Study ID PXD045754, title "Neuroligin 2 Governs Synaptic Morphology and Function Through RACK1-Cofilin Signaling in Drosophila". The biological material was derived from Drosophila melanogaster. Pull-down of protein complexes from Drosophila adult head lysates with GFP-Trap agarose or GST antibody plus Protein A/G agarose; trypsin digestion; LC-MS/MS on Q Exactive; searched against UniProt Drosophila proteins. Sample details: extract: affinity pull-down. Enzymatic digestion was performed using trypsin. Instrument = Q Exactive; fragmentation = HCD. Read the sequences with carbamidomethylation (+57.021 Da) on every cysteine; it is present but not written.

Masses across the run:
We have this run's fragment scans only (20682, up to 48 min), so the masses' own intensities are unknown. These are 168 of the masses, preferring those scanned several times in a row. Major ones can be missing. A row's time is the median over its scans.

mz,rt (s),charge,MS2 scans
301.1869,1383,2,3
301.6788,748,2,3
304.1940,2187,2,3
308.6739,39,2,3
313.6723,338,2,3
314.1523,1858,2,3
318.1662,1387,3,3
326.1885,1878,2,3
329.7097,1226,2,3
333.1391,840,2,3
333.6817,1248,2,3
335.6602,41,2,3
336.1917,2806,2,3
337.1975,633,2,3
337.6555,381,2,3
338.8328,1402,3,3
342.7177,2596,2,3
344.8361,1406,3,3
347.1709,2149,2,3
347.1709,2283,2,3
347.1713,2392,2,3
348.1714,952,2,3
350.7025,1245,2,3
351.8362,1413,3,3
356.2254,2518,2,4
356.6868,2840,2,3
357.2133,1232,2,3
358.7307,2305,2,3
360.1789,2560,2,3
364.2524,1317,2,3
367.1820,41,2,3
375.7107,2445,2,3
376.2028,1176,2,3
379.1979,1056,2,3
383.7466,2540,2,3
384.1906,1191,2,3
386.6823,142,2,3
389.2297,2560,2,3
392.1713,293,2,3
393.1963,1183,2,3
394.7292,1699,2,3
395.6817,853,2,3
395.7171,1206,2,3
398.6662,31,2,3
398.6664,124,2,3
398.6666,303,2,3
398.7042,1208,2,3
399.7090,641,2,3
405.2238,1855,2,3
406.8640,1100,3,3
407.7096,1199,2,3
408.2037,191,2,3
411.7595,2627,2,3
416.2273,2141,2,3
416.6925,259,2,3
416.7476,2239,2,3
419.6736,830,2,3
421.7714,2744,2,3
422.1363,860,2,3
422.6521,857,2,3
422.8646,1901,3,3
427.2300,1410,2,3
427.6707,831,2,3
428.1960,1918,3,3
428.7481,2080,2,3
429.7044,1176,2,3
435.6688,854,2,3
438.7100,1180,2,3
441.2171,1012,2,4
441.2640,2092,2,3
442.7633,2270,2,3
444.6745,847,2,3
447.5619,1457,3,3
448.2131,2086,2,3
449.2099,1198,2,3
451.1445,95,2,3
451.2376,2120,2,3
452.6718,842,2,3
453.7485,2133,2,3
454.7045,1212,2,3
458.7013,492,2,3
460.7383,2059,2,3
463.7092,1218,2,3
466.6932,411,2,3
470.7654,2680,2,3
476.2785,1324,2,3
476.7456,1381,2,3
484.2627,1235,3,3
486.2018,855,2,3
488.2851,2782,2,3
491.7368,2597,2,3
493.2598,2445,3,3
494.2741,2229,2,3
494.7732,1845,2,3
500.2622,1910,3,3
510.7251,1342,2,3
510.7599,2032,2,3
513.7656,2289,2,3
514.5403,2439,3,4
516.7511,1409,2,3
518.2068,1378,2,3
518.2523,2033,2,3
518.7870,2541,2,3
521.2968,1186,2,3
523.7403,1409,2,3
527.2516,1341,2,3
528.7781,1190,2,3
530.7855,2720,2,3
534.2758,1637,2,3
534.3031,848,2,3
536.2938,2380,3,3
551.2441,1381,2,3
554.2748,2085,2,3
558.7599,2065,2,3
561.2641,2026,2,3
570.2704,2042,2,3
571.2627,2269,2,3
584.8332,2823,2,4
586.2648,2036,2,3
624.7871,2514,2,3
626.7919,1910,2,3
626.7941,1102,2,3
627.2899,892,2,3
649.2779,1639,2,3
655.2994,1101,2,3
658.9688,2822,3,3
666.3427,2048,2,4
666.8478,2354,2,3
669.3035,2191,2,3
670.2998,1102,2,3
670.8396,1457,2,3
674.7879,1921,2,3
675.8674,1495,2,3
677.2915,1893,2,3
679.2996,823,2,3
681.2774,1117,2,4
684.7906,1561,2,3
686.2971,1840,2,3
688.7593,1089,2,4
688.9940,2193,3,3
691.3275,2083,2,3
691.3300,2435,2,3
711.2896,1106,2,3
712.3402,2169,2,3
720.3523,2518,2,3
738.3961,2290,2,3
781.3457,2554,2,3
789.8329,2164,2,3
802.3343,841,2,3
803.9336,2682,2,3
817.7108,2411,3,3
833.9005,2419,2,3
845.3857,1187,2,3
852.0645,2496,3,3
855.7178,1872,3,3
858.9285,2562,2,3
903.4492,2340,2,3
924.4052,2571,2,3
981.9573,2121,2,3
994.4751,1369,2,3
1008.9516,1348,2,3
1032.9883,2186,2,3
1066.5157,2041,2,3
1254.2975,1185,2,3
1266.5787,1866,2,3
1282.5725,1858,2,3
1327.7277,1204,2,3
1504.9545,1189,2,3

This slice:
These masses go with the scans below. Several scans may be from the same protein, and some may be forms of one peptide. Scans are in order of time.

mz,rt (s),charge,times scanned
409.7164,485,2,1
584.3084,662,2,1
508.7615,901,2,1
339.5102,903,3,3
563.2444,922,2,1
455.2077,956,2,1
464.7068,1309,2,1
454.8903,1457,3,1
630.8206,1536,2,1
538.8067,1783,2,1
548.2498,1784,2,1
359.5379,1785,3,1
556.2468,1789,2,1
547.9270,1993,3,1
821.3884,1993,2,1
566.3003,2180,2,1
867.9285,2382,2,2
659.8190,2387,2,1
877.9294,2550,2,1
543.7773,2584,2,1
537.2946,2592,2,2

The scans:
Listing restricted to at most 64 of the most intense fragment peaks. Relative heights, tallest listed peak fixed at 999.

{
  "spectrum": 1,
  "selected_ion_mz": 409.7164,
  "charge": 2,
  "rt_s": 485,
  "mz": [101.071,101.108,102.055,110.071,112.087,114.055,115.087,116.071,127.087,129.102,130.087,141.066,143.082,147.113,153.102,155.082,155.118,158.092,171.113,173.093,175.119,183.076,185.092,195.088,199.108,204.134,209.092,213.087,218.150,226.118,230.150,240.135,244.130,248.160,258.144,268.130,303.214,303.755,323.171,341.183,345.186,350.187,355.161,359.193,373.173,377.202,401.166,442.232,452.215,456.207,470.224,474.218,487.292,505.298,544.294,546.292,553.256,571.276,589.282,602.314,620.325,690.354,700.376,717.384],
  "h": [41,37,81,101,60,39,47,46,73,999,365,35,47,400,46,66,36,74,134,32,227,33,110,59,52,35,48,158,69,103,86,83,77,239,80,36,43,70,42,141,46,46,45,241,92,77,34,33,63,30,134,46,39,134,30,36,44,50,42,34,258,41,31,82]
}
Best hit: TPDKETK
Reliability: 0.99
Fragment ions:
147.113 → y1 +K
248.160 → y2 +T
377.202 → y3 +E
505.298 → y4 +K
620.325 → y5 +D
717.384 → y6 +P
359.193 → y6(2+)
199.108 → b2 +TP
442.232 → b4 +DK
571.276 → b5 +E
129.102 → y1-H2O
130.087 → y1-NH3
230.150 → y2-H2O
487.292 → y4-H2O
602.314 → y5-H2O
350.187 → y6-H2O(2+)
553.256 → b5-H2O
171.113 → a2
341.183 → internal PDK
355.161 → internal DKE-H2O
373.173 → internal DKE
470.224 → internal PDKE
474.218 → internal DKET
101.108 → imm(K)
102.055 → imm(E)

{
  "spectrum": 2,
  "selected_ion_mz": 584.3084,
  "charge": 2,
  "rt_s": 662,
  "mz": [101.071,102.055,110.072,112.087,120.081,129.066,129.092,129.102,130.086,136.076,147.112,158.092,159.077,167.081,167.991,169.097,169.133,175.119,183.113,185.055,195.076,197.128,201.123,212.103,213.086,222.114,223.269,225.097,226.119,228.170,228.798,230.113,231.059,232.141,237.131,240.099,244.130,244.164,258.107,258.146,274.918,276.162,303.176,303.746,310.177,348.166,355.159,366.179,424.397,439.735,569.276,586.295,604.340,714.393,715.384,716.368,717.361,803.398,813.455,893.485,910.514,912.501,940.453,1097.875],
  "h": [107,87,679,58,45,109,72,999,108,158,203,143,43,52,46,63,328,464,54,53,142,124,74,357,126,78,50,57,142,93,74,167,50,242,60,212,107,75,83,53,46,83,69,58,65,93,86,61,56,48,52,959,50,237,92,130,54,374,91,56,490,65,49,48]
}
Best hit: QEPVKPQEGR
Reliability: 0.99
Fragment ions:
175.119 → y1 +R
232.141 → y2 +G
586.295 → y5 +PQE
714.393 → y6 +K
813.455 → y7 +V
910.514 → y8 +P
258.107 → b2 +QE
355.159 → b3 +P
158.092 → y1-NH3
569.276 → y5-NH3
893.485 → y8-NH3
240.099 → b2-H2O
101.071 → a1
230.113 → a2
102.055 → imm(E)
112.087 → imm(R-NH3)

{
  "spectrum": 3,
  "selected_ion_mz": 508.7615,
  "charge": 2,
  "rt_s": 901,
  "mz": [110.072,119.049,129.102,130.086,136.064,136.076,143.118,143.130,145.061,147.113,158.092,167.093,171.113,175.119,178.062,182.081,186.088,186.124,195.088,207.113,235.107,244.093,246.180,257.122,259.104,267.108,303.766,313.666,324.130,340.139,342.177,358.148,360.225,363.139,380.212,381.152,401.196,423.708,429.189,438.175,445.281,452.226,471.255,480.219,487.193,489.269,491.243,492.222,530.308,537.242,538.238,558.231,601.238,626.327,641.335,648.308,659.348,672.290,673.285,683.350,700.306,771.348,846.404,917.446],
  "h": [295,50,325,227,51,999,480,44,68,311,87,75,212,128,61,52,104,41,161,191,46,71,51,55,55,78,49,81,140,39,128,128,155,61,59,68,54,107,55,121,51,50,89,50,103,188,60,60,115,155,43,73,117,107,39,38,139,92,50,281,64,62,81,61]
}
Best hit: VAYGHENVK
Reliability: 0.99
Fragment ions:
147.113 → y1 +K
246.180 → y2 +V
360.225 → y3 +N
489.269 → y4 +E
626.327 → y5 +H
313.666 → y5(2+)
683.350 → y6 +G
342.177 → y6(2+)
846.404 → y7 +Y
423.708 → y7(2+)
917.446 → y8 +A
171.113 → b2 +VA
771.348 → b7
129.102 → y1-H2O
130.086 → y1-NH3
471.255 → y4-H2O
143.118 → a2
167.093 → internal GH-CO
195.088 → internal GH
207.113 → internal AY-CO
235.107 → internal AY
244.093 → internal EN
267.108 → internal HE
324.130 → internal GHE
363.139 → internal HEN-H2O
381.152 → internal HEN
429.189 → internal AYGH
438.175 → internal GHEN
480.219 → internal HENV
487.193 → internal YGHE
110.072 → imm(H)
136.076 → imm(Y)

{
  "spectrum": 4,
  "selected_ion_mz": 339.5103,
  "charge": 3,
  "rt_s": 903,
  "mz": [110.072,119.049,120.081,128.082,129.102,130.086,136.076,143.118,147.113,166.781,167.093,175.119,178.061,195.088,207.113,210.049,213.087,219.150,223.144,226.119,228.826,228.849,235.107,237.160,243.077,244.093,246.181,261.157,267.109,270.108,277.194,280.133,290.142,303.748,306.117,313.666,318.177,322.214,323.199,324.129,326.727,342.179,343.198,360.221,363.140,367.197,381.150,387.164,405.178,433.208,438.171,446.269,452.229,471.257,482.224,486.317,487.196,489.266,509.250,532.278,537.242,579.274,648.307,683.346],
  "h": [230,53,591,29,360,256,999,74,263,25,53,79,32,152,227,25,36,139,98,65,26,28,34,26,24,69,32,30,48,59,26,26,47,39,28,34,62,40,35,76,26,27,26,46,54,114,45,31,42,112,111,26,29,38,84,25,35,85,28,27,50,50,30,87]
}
The same neutral mass as scan 3, at another charge and at about the same time. The peaks in common include scan 3's y1, y2, y3, y4, y5(2+), y6 and y6(2+).
Best hit: VAYGHENVK
Reliability: 0.99
Fragment ions:
147.113 → y1 +K
246.181 → y2 +V
360.221 → y3 +N
489.266 → y4 +E
313.666 → y5(2+) +H
683.346 → y6 +G
342.179 → y6(2+)
129.102 → y1-H2O
130.086 → y1-NH3
343.198 → y3-NH3
471.257 → y4-H2O
143.118 → a2
306.117 → internal GHE-H2O
324.129 → internal GHE
363.140 → internal HEN-H2O
381.150 → internal HEN
438.171 → internal GHEN
487.196 → internal YGHE
110.072 → imm(H)
136.076 → imm(Y)

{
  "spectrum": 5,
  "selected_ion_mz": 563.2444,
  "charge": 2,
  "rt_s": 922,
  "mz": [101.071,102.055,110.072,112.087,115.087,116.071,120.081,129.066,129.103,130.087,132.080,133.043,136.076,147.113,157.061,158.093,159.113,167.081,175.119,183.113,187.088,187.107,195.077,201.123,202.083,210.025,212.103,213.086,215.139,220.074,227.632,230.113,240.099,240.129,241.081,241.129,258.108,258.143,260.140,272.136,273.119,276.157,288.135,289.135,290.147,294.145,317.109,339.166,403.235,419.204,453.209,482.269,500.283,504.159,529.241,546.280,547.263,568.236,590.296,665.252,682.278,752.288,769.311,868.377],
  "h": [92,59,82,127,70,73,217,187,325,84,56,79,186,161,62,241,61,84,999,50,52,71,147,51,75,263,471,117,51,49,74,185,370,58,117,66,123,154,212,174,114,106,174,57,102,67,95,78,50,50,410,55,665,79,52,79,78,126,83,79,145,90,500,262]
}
Best hit: QEVSNDYDR
Reliability: 0.99
Fragment ions:
175.119 → y1 +R
290.147 → y2 +D
453.209 → y3 +Y
568.236 → y4 +D
682.278 → y5 +N
769.311 → y6 +S
868.377 → y7 +V
258.108 → b2 +QE
158.093 → y1-NH3
272.136 → y2-H2O
273.119 → y2-NH3
665.252 → y5-NH3
752.288 → y6-NH3
240.099 → b2-H2O
241.081 → b2-NH3
339.166 → b3-H2O
101.071 → a1
230.113 → a2
159.113 → internal VS-CO
187.107 → internal VS
202.083 → internal SN
317.109 → internal SND
102.055 → imm(E)
112.087 → imm(R-NH3)
136.076 → imm(Y)

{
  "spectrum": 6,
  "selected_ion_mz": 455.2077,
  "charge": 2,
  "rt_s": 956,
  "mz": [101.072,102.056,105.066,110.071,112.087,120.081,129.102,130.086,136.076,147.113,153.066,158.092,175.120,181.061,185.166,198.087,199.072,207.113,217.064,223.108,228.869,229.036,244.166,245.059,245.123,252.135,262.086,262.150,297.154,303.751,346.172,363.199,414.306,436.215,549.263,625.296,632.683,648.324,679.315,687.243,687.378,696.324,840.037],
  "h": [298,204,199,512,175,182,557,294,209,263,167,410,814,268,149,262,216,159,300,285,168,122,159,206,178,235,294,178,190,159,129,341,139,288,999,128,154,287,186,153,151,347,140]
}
Best hit: M[Oxidation]NVGETSR
Reliability: 0.99
Fragment ions:
175.120 → y1 +R
262.150 → y2 +S
363.199 → y3 +T
549.263 → y5 +GE
648.324 → y6 +V
262.086 → b2 +M[Oxidation]N
158.092 → y1-NH3
245.123 → y2-NH3
346.172 → y3-NH3
198.087 → b2-CH4SO
245.059 → b2-NH3
297.154 → b3-CH4SO
102.056 → imm(E)
112.087 → imm(R-NH3)

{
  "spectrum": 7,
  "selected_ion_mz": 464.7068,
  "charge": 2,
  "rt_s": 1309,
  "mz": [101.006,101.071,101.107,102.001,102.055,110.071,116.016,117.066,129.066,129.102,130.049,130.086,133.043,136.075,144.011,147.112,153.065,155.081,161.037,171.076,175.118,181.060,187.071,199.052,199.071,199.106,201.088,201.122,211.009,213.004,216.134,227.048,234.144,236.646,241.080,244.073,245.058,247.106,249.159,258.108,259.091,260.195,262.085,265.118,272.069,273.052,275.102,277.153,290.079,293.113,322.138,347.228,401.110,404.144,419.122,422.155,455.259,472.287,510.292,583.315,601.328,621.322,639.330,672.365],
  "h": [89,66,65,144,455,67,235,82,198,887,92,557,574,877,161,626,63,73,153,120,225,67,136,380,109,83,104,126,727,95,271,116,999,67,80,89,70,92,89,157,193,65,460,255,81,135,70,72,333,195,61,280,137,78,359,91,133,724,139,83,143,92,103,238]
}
Best hit: CEEYLSK
Reliability: 0.99
Fragment ions:
147.112 → y1 +K
234.144 → y2 +S
347.228 → y3 +L
510.292 → y4 +Y
639.330 → y5 +E
290.079 → b2 +CE
419.122 → b3 +E
129.102 → y1-H2O
130.086 → y1-NH3
216.134 → y2-H2O
621.322 → y5-H2O
272.069 → b2-H2O
401.110 → b3-H2O
133.043 → a1
262.085 → a2
201.122 → internal LS
241.080 → internal EE-H2O
249.159 → internal YL-CO
259.091 → internal EE
265.118 → internal EY-CO
275.102 → internal EY-H2O
277.153 → internal YL
293.113 → internal EY
404.144 → internal EEY-H2O
422.155 → internal EEY
101.107 → imm(K)
102.055 → imm(E)
136.075 → imm(Y)

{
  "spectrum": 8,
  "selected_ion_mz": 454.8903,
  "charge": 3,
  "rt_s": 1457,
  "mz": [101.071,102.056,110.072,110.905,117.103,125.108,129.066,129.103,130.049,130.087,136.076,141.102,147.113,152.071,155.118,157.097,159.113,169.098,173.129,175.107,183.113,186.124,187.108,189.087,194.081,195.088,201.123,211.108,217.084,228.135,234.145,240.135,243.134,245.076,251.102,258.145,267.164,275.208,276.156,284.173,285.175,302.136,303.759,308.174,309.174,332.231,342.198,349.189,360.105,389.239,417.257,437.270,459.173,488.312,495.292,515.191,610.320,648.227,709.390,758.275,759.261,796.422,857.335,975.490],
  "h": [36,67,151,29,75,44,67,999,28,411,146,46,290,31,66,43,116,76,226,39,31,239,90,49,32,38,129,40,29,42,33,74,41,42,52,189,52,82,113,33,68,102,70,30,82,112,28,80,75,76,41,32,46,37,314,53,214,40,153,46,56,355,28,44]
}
Best hit: VQCKDEDVLEK
Reliability: 0.95
Fragment ions:
147.113 → y1 +K
276.156 → y2 +E
389.239 → y3 +L
488.312 → y4 +V
975.490 → y8
228.135 → b2 +VQ
129.103 → y1-H2O
130.087 → y1-NH3
258.145 → y2-H2O
211.108 → b2-NH3
857.335 → b7-H2O
101.071 → imm(Q)
102.056 → imm(E)
Another precursor seems to contribute: LSVDYGKK [z=2] - b2 201.123, y2 275.208, y3 332.231, y4 495.292, y5 610.320, y6 709.390, y7 796.422

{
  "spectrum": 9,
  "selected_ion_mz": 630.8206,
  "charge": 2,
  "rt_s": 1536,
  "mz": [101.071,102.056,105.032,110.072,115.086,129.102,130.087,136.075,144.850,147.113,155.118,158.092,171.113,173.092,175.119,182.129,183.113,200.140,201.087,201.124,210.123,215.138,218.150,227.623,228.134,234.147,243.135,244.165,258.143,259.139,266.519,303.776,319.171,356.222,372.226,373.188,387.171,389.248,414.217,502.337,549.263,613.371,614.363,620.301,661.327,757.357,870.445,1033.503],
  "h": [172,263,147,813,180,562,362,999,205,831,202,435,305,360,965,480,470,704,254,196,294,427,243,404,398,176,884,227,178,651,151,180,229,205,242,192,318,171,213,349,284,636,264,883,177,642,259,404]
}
Best hit: QVYLHATEGSR
Reliability: 0.99
Fragment ions:
175.119 → y1 +R
319.171 → y3 +GS
549.263 → y5 +TE
620.301 → y6 +A
757.357 → y7 +H
870.445 → y8 +L
1033.503 → y9 +Y
228.134 → b2 +QV
158.092 → y1-NH3
210.123 → b2-H2O
373.188 → b3-H2O
101.071 → a1
200.140 → a2
173.092 → internal AT
102.056 → imm(E)
110.072 → imm(H)
136.075 → imm(Y)

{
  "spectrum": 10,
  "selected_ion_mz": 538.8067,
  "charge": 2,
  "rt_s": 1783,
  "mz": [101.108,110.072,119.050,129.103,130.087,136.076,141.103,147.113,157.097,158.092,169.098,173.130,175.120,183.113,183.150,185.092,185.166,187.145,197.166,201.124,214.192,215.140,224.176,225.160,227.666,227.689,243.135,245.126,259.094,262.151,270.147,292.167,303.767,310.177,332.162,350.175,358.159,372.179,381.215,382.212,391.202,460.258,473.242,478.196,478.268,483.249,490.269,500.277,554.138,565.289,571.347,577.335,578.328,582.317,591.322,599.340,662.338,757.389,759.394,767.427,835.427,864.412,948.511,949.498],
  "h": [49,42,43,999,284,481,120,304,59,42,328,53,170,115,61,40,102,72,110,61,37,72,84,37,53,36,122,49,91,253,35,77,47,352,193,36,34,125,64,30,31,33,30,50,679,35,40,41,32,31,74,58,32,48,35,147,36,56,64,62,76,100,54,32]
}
Best hit: KLEEVPAYK
Reliability: 0.90
Fragment ions:
147.113 → y1 +K
310.177 → y2 +Y
381.215 → y3 +A
478.268 → y4 +P
577.335 → y5 +V
835.427 → y7 +EE
948.511 → y8 +L
500.277 → b4
599.340 → b5 +V
767.427 → b7 +PA
129.103 → y1-H2O
130.087 → y1-NH3
292.167 → y2-H2O
460.258 → y4-H2O
224.176 → b2-H2O
225.160 → b2-NH3
483.249 → b4-NH3
582.317 → b5-NH3
101.108 → a1
214.192 → a2
571.347 → a5
332.162 → internal PAY
358.159 → internal EEV
372.179 → internal LEE
136.076 → imm(Y)

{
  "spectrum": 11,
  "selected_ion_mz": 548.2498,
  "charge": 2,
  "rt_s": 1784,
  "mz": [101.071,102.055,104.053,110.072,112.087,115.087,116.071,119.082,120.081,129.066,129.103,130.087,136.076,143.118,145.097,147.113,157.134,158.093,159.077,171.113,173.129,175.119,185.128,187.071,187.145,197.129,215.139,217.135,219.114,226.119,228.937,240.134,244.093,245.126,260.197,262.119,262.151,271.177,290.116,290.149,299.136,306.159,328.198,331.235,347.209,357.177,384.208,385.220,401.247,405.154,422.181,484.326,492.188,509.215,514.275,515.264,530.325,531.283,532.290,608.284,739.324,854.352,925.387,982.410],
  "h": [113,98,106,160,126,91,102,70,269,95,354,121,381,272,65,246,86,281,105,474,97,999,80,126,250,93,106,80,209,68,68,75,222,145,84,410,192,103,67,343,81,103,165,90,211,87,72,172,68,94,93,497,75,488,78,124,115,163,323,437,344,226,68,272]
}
Best hit: LGADMVSCSR
Reliability: 0.99
Fragment ions:
175.119 → y1 +R
262.151 → y2 +S
422.181 → y3 +C
509.215 → y4 +S
608.284 → y5 +V
739.324 → y6 +M
854.352 → y7 +D
925.387 → y8 +A
982.410 → y9 +G
171.113 → b2 +LG
357.177 → b4 +AD
158.093 → y1-NH3
245.126 → y2-NH3
405.154 → y3-NH3
492.188 → y4-NH3
143.118 → a2
244.093 → internal GAD
104.053 → imm(M)
112.087 → imm(R-NH3)

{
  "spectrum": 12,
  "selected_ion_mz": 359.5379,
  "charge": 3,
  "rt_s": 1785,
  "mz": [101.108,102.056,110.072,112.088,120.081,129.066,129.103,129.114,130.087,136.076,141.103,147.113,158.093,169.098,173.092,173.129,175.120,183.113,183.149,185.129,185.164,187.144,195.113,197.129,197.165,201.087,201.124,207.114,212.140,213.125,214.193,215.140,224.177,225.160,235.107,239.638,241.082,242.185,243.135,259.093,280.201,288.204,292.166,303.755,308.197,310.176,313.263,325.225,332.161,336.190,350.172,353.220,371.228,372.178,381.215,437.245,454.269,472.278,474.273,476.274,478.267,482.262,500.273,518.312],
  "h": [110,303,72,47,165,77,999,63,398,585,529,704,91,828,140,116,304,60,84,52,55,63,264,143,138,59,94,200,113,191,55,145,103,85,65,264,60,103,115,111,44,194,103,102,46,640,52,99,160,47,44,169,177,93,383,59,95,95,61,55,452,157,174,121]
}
Same neutral mass as scan 10, in a different charge state and at about the same time. The peaks in common include scan 10's b4, y1, y2, y3 and y4.
Best hit: KLEEVPAYK
Reliability: 0.99
Fragment ions:
147.113 → y1 +K
310.176 → y2 +Y
381.215 → y3 +A
478.267 → y4 +P
239.638 → y4(2+)
242.185 → b2 +KL
371.228 → b3 +E
500.273 → b4 +E
129.103 → y1-H2O
130.087 → y1-NH3
292.166 → y2-H2O
224.177 → b2-H2O
225.160 → b2-NH3
353.220 → b3-H2O
482.262 → b4-H2O
101.108 → a1
214.193 → a2
472.278 → a4
332.161 → internal PAY
372.178 → internal LEE
102.056 → imm(E)
136.076 → imm(Y)

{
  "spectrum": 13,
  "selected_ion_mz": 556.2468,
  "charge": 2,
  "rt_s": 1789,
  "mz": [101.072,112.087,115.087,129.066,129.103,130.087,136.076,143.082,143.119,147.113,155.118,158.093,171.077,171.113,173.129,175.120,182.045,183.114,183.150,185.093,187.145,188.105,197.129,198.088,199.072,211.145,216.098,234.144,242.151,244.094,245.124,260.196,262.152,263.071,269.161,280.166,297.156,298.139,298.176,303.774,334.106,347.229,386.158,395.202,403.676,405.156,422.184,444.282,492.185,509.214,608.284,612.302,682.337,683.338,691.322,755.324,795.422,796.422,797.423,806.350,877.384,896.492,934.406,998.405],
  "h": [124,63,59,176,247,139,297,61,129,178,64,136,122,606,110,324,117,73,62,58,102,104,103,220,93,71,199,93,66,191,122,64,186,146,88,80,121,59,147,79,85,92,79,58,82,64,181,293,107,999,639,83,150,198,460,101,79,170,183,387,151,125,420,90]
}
Against scan 11, this peptide measures about 15.99 Da heavier. Shared peaks include scan 11's b2, y1, y2, y3, y4 and y5. Moved by the same mass: that scan's y6 to 755.324, y9 to 998.405.
Best hit: LGADM[Oxidation]VSCSR
Reliability: 0.99
Fragment ions:
175.120 → y1 +R
262.152 → y2 +S
422.184 → y3 +C
509.214 → y4 +S
608.284 → y5 +V
755.324 → y6 +M[Oxidation]
998.405 → y9 +GAD
171.113 → b2 +LG
242.151 → b3 +A
158.093 → y1-NH3
245.124 → y2-NH3
405.156 → y3-NH3
492.185 → y4-NH3
691.322 → y6-CH4SO
806.350 → y7-CH4SO
877.384 → y8-CH4SO
934.406 → y9-CH4SO
143.119 → a2
244.094 → internal GAD
334.106 → internal ADM[Oxidation]
112.087 → imm(R-NH3)

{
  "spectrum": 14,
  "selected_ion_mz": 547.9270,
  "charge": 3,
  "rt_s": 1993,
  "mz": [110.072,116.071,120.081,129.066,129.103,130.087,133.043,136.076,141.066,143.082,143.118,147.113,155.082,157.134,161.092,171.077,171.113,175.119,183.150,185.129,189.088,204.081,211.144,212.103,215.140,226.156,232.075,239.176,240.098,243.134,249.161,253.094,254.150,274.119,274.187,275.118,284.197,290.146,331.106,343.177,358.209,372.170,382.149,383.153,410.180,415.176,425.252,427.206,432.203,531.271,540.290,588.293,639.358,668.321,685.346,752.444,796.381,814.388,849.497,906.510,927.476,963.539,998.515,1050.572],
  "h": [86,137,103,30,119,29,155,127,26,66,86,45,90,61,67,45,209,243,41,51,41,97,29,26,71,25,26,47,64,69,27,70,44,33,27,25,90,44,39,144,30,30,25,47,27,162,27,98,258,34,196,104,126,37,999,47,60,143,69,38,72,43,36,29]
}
Best hit: STCAGDSGGPLVLHDR
Reliability: 0.99
Fragment ions:
175.119 → y1 +R
290.146 → y2 +D
427.206 → y3 +H
540.290 → y4 +L
639.358 → y5 +V
752.444 → y6 +L
849.497 → y7 +P
425.252 → y7(2+)
906.510 → y8 +G
963.539 → y9 +G
1050.572 → y10 +S
189.088 → b2 +ST
410.180 → y3-NH3
171.077 → b2-H2O
331.106 → b3-H2O
161.092 → a2
212.103 → internal GGP
110.072 → imm(H)
133.043 → imm(C(cam))

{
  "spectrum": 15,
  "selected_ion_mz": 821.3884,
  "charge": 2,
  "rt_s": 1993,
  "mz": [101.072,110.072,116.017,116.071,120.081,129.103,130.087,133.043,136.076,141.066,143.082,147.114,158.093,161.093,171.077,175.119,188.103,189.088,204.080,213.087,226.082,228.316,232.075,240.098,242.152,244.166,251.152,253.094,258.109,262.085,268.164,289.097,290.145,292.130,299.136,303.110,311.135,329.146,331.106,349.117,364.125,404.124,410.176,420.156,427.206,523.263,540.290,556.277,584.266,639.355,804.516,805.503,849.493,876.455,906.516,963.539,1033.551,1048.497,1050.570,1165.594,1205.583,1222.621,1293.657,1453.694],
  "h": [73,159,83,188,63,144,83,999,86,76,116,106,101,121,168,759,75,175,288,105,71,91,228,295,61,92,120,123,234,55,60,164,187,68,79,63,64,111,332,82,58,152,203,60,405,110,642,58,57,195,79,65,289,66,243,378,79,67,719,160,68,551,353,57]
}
Same neutral mass as scan 14, at another charge and at about the same time. Shared peaks include that scan's y2, y3, y4, y5, y7, y8, y9 and y10.
Best hit: STCAGDSGGPLVLHDR
Reliability: 0.99
Fragment ions:
175.119 → y1 +R
290.145 → y2 +D
427.206 → y3 +H
540.290 → y4 +L
639.355 → y5 +V
849.493 → y7 +PL
906.516 → y8 +G
963.539 → y9 +G
1050.570 → y10 +S
1165.594 → y11 +D
1222.621 → y12 +G
1293.657 → y13 +A
1453.694 → y14 +C
189.088 → b2 +ST
349.117 → b3 +C
420.156 → b4 +A
158.093 → y1-NH3
410.176 → y3-NH3
523.263 → y4-NH3
1033.551 → y10-NH3
1205.583 → y12-NH3
171.077 → b2-H2O
331.106 → b3-H2O
161.093 → a2
204.080 → internal CA-CO
232.075 → internal CA
251.152 → internal LH
253.094 → internal HD
262.085 → internal TC
268.164 → internal GPL
289.097 → internal CAG
299.136 → internal SGGP
404.124 → internal CAGD
110.072 → imm(H)
133.043 → imm(C(cam))

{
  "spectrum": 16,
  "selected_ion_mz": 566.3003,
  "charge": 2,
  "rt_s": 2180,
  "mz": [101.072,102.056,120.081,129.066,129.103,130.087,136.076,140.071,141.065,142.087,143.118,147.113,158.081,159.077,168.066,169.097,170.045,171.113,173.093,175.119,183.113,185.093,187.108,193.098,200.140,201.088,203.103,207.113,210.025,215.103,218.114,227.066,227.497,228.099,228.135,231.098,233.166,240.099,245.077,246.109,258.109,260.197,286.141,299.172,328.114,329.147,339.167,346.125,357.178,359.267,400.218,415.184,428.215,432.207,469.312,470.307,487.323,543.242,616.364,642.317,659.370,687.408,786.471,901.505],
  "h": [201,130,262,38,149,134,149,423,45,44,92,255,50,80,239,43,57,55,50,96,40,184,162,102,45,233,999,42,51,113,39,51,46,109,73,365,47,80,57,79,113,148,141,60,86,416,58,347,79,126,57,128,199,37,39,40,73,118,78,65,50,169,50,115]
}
Best hit: TEDVAEQVIK
Reliability: 0.99
Fragment ions:
147.113 → y1 +K
260.197 → y2 +I
359.267 → y3 +V
487.323 → y4 +Q
616.364 → y5 +E
687.408 → y6 +A
786.471 → y7 +V
901.505 → y8 +D
231.098 → b2 +TE
346.125 → b3 +D
129.103 → y1-H2O
130.087 → y1-NH3
469.312 → y4-H2O
328.114 → b3-H2O
203.103 → a2
286.141 → internal DVA
329.147 → internal AEQ
339.167 → internal EQV-H2O
357.178 → internal EQV
415.184 → internal EDVA
428.215 → internal VAEQ
101.072 → imm(Q)
102.056 → imm(E)

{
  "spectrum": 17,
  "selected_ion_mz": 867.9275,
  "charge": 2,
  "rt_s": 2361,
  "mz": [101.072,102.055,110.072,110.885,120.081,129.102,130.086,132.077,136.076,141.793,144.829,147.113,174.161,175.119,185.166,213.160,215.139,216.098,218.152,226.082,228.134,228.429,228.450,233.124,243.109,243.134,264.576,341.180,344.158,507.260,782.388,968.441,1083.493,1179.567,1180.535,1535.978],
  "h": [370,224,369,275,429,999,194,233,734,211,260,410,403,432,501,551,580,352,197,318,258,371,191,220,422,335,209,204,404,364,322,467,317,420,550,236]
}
Best hit: VLTNQPNGEFQSCLK
Reliability: 0.90
Fragment ions:
147.113 → y1 +K
507.260 → y4 +SCL
782.388 → y6 +FQ
213.160 → b2 +VL
129.102 → y1-H2O
130.086 → y1-NH3
185.166 → a2
344.158 → internal TNQ
101.072 → imm(Q)
102.055 → imm(E)
120.081 → imm(F)

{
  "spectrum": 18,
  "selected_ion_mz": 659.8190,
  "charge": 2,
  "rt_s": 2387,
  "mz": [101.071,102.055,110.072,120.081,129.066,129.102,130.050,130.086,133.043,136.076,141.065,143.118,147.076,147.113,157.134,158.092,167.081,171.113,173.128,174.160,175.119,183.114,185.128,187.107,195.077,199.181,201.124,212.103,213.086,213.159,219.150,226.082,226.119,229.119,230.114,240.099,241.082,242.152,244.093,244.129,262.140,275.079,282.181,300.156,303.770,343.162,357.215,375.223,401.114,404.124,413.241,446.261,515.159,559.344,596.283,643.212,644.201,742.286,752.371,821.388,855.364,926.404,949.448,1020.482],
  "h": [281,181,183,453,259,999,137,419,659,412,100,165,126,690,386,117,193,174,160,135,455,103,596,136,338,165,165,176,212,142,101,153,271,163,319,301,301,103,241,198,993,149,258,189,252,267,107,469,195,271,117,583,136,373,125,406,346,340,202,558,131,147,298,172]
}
Best hit: QECNEVLALDK
Reliability: 0.99
Fragment ions:
147.113 → y1 +K
262.140 → y2 +D
375.223 → y3 +L
446.261 → y4 +A
559.344 → y5 +L
129.102 → y1-H2O
130.086 → y1-NH3
244.129 → y2-H2O
357.215 → y3-H2O
240.099 → b2-H2O
241.082 → b2-NH3
401.114 → b3-NH3
515.159 → b4-NH3
643.212 → b5-H2O
644.201 → b5-NH3
742.286 → b6-H2O
855.364 → b7-H2O
926.404 → b8-H2O
101.071 → a1
230.114 → a2
300.156 → internal ALD
343.162 → internal NEV
404.124 → internal ECN
413.241 → internal EVLA
102.055 → imm(E)
133.043 → imm(C(cam))

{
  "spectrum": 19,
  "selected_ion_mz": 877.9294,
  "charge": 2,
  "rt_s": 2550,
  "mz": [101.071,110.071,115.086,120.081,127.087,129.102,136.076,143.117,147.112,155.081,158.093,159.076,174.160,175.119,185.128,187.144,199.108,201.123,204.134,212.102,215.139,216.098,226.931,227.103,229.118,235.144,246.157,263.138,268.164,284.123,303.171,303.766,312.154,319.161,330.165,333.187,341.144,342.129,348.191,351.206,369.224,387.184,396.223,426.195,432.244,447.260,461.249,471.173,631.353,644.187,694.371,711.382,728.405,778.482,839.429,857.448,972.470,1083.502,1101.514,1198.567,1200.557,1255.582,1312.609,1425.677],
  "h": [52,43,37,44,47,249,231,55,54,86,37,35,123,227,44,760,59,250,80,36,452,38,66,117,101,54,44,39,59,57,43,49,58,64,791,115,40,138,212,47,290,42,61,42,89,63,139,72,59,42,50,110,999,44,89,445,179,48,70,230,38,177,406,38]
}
Best hit: TLDIGGPEDEPGIQSAR
Reliability: 0.99
Fragment ions:
175.119 → y1 +R
246.157 → y2 +A
333.187 → y3 +S
461.249 → y4 +Q
631.353 → y6 +GI
728.405 → y7 +P
857.448 → y8 +E
972.470 → y9 +D
1101.514 → y10 +E
1198.567 → y11 +P
1255.582 → y12 +G
1312.609 → y13 +G
1425.677 → y14 +I
215.139 → b2 +TL
330.165 → b3 +D
158.093 → y1-NH3
711.382 → y7-NH3
839.429 → y8-H2O
1083.502 → y10-H2O
312.154 → b3-H2O
187.144 → a2
127.087 → internal GP-CO
155.081 → internal GP
159.076 → internal SA
199.108 → internal PE-CO
201.123 → internal LD-CO
212.102 → internal GGP
216.098 → internal QS
227.103 → internal PE
229.118 → internal LD
268.164 → internal PGI
284.123 → internal GPE
341.144 → internal GGPE
342.129 → internal PED
396.223 → internal PGIQ
471.173 → internal PEDE
101.071 → imm(Q)

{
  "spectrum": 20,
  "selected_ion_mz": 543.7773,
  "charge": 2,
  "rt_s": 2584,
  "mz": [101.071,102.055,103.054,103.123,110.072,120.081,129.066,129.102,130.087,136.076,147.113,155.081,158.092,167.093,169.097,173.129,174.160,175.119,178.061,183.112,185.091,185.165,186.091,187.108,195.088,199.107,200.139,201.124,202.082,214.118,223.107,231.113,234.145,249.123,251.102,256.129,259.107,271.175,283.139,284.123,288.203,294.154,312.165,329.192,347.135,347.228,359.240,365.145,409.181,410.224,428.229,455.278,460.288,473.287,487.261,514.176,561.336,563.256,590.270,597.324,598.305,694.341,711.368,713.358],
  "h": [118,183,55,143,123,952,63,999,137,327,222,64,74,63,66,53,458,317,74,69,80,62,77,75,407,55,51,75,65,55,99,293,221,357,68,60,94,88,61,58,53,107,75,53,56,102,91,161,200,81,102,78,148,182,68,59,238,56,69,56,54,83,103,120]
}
Best hit: EFVNSYLSK
Reliability: 0.99
Fragment ions:
147.113 → y1 +K
234.145 → y2 +S
347.228 → y3 +L
597.324 → y5 +SY
711.368 → y6 +N
129.102 → y1-H2O
130.087 → y1-NH3
694.341 → y6-NH3
259.107 → b2-H2O
102.055 → a1
249.123 → a2
347.135 → internal NSY-H2O
365.145 → internal NSY
120.081 → imm(F)
136.076 → imm(Y)
Another precursor seems to contribute: GHVDPGEDDFTTALR [z=3] - y1 175.119, b2 195.088, y2 288.203, b3 294.154, y3 359.240, b4 409.181, y4 460.288, y5 561.336, b6 563.256

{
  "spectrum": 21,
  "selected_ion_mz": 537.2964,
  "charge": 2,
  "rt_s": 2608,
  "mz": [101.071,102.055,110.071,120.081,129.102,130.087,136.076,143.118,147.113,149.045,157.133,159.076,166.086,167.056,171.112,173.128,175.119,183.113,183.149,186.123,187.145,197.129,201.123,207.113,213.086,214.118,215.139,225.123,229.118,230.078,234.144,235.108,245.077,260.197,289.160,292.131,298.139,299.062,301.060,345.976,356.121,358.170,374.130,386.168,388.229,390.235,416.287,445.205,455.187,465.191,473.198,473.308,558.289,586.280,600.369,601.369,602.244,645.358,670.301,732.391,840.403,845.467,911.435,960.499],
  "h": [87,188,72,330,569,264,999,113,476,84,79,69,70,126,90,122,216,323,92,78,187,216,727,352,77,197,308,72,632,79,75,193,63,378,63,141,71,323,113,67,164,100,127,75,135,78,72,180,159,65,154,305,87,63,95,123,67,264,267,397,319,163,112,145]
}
Best hit: IDLSGDGGVLK
Reliability: 0.99
Fragment ions:
147.113 → y1 +K
260.197 → y2 +L
416.287 → y4 +GV
473.308 → y5 +G
645.358 → y7 +GD
732.391 → y8 +S
845.467 → y9 +L
960.499 → y10 +D
229.118 → b2 +ID
129.102 → y1-H2O
130.087 → y1-NH3
201.123 → a2
214.118 → internal GGV
230.078 → internal GDG

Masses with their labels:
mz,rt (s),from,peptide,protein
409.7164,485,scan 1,TPDKETK,Rpn5
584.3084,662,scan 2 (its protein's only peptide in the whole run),QEPVKPQEGR,Rho1 (rests on one peptide)
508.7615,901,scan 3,VAYGHENVK,porin
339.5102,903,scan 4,VAYGHENVK,porin
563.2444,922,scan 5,QEVSNDYDR,LManIII
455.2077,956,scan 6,M[Oxidation]NVGETSR,Fkbp59
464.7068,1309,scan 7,CEEYLSK,Rpn5
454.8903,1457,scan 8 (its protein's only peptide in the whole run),VQCKDEDVLEK,GEO08217p1 (Q8SZN1) (rests on one peptide)
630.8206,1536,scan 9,QVYLHATEGSR,Aralar
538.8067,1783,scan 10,KLEEVPAYK,Rpn5
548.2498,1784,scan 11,LGADMVSCSR,Rpn5
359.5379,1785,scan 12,KLEEVPAYK,Rpn5
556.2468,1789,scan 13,LGADM[Oxidation]VSCSR,Rpn5
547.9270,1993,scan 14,STCAGDSGGPLVLHDR,Jon25Bii
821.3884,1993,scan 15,STCAGDSGGPLVLHDR,Jon25Bii
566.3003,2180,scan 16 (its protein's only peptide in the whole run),TEDVAEQVIK,Surf4 (rests on one peptide)
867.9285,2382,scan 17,VLTNQPNGEFQSCLK,LManIII
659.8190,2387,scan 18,QECNEVLALDK,Fkbp59
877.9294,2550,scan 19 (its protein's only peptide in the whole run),TLDIGGPEDEPGIQSAR,palmitoyl-protein hydrolase (C0PV64) (rests on one peptide)
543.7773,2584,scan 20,EFVNSYLSK,Afg3l2
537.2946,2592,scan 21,IDLSGDGGVLK,Fkbp59

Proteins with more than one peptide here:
- Scans 1, 7, 10, 11, 12 and 13: 4 peptides of GH11341p (Rpn5, Q9V3Z4). These scans cover residues 56-65, 115-121, 342-350 and 430-436 of its 502 residues.
- Scans 5 and 17: 2 peptides of Alpha-mannosidase (LManIII, Q9VLI2). These scans cover residues 423-431 and 450-464 of its 1003 residues.
- Scans 6, 18 and 21: 3 peptides of FK506-binding protein 59 (Fkbp59, Q9VL78). These scans cover residues 7-17, 193-200 and 318-328 of its 439 residues.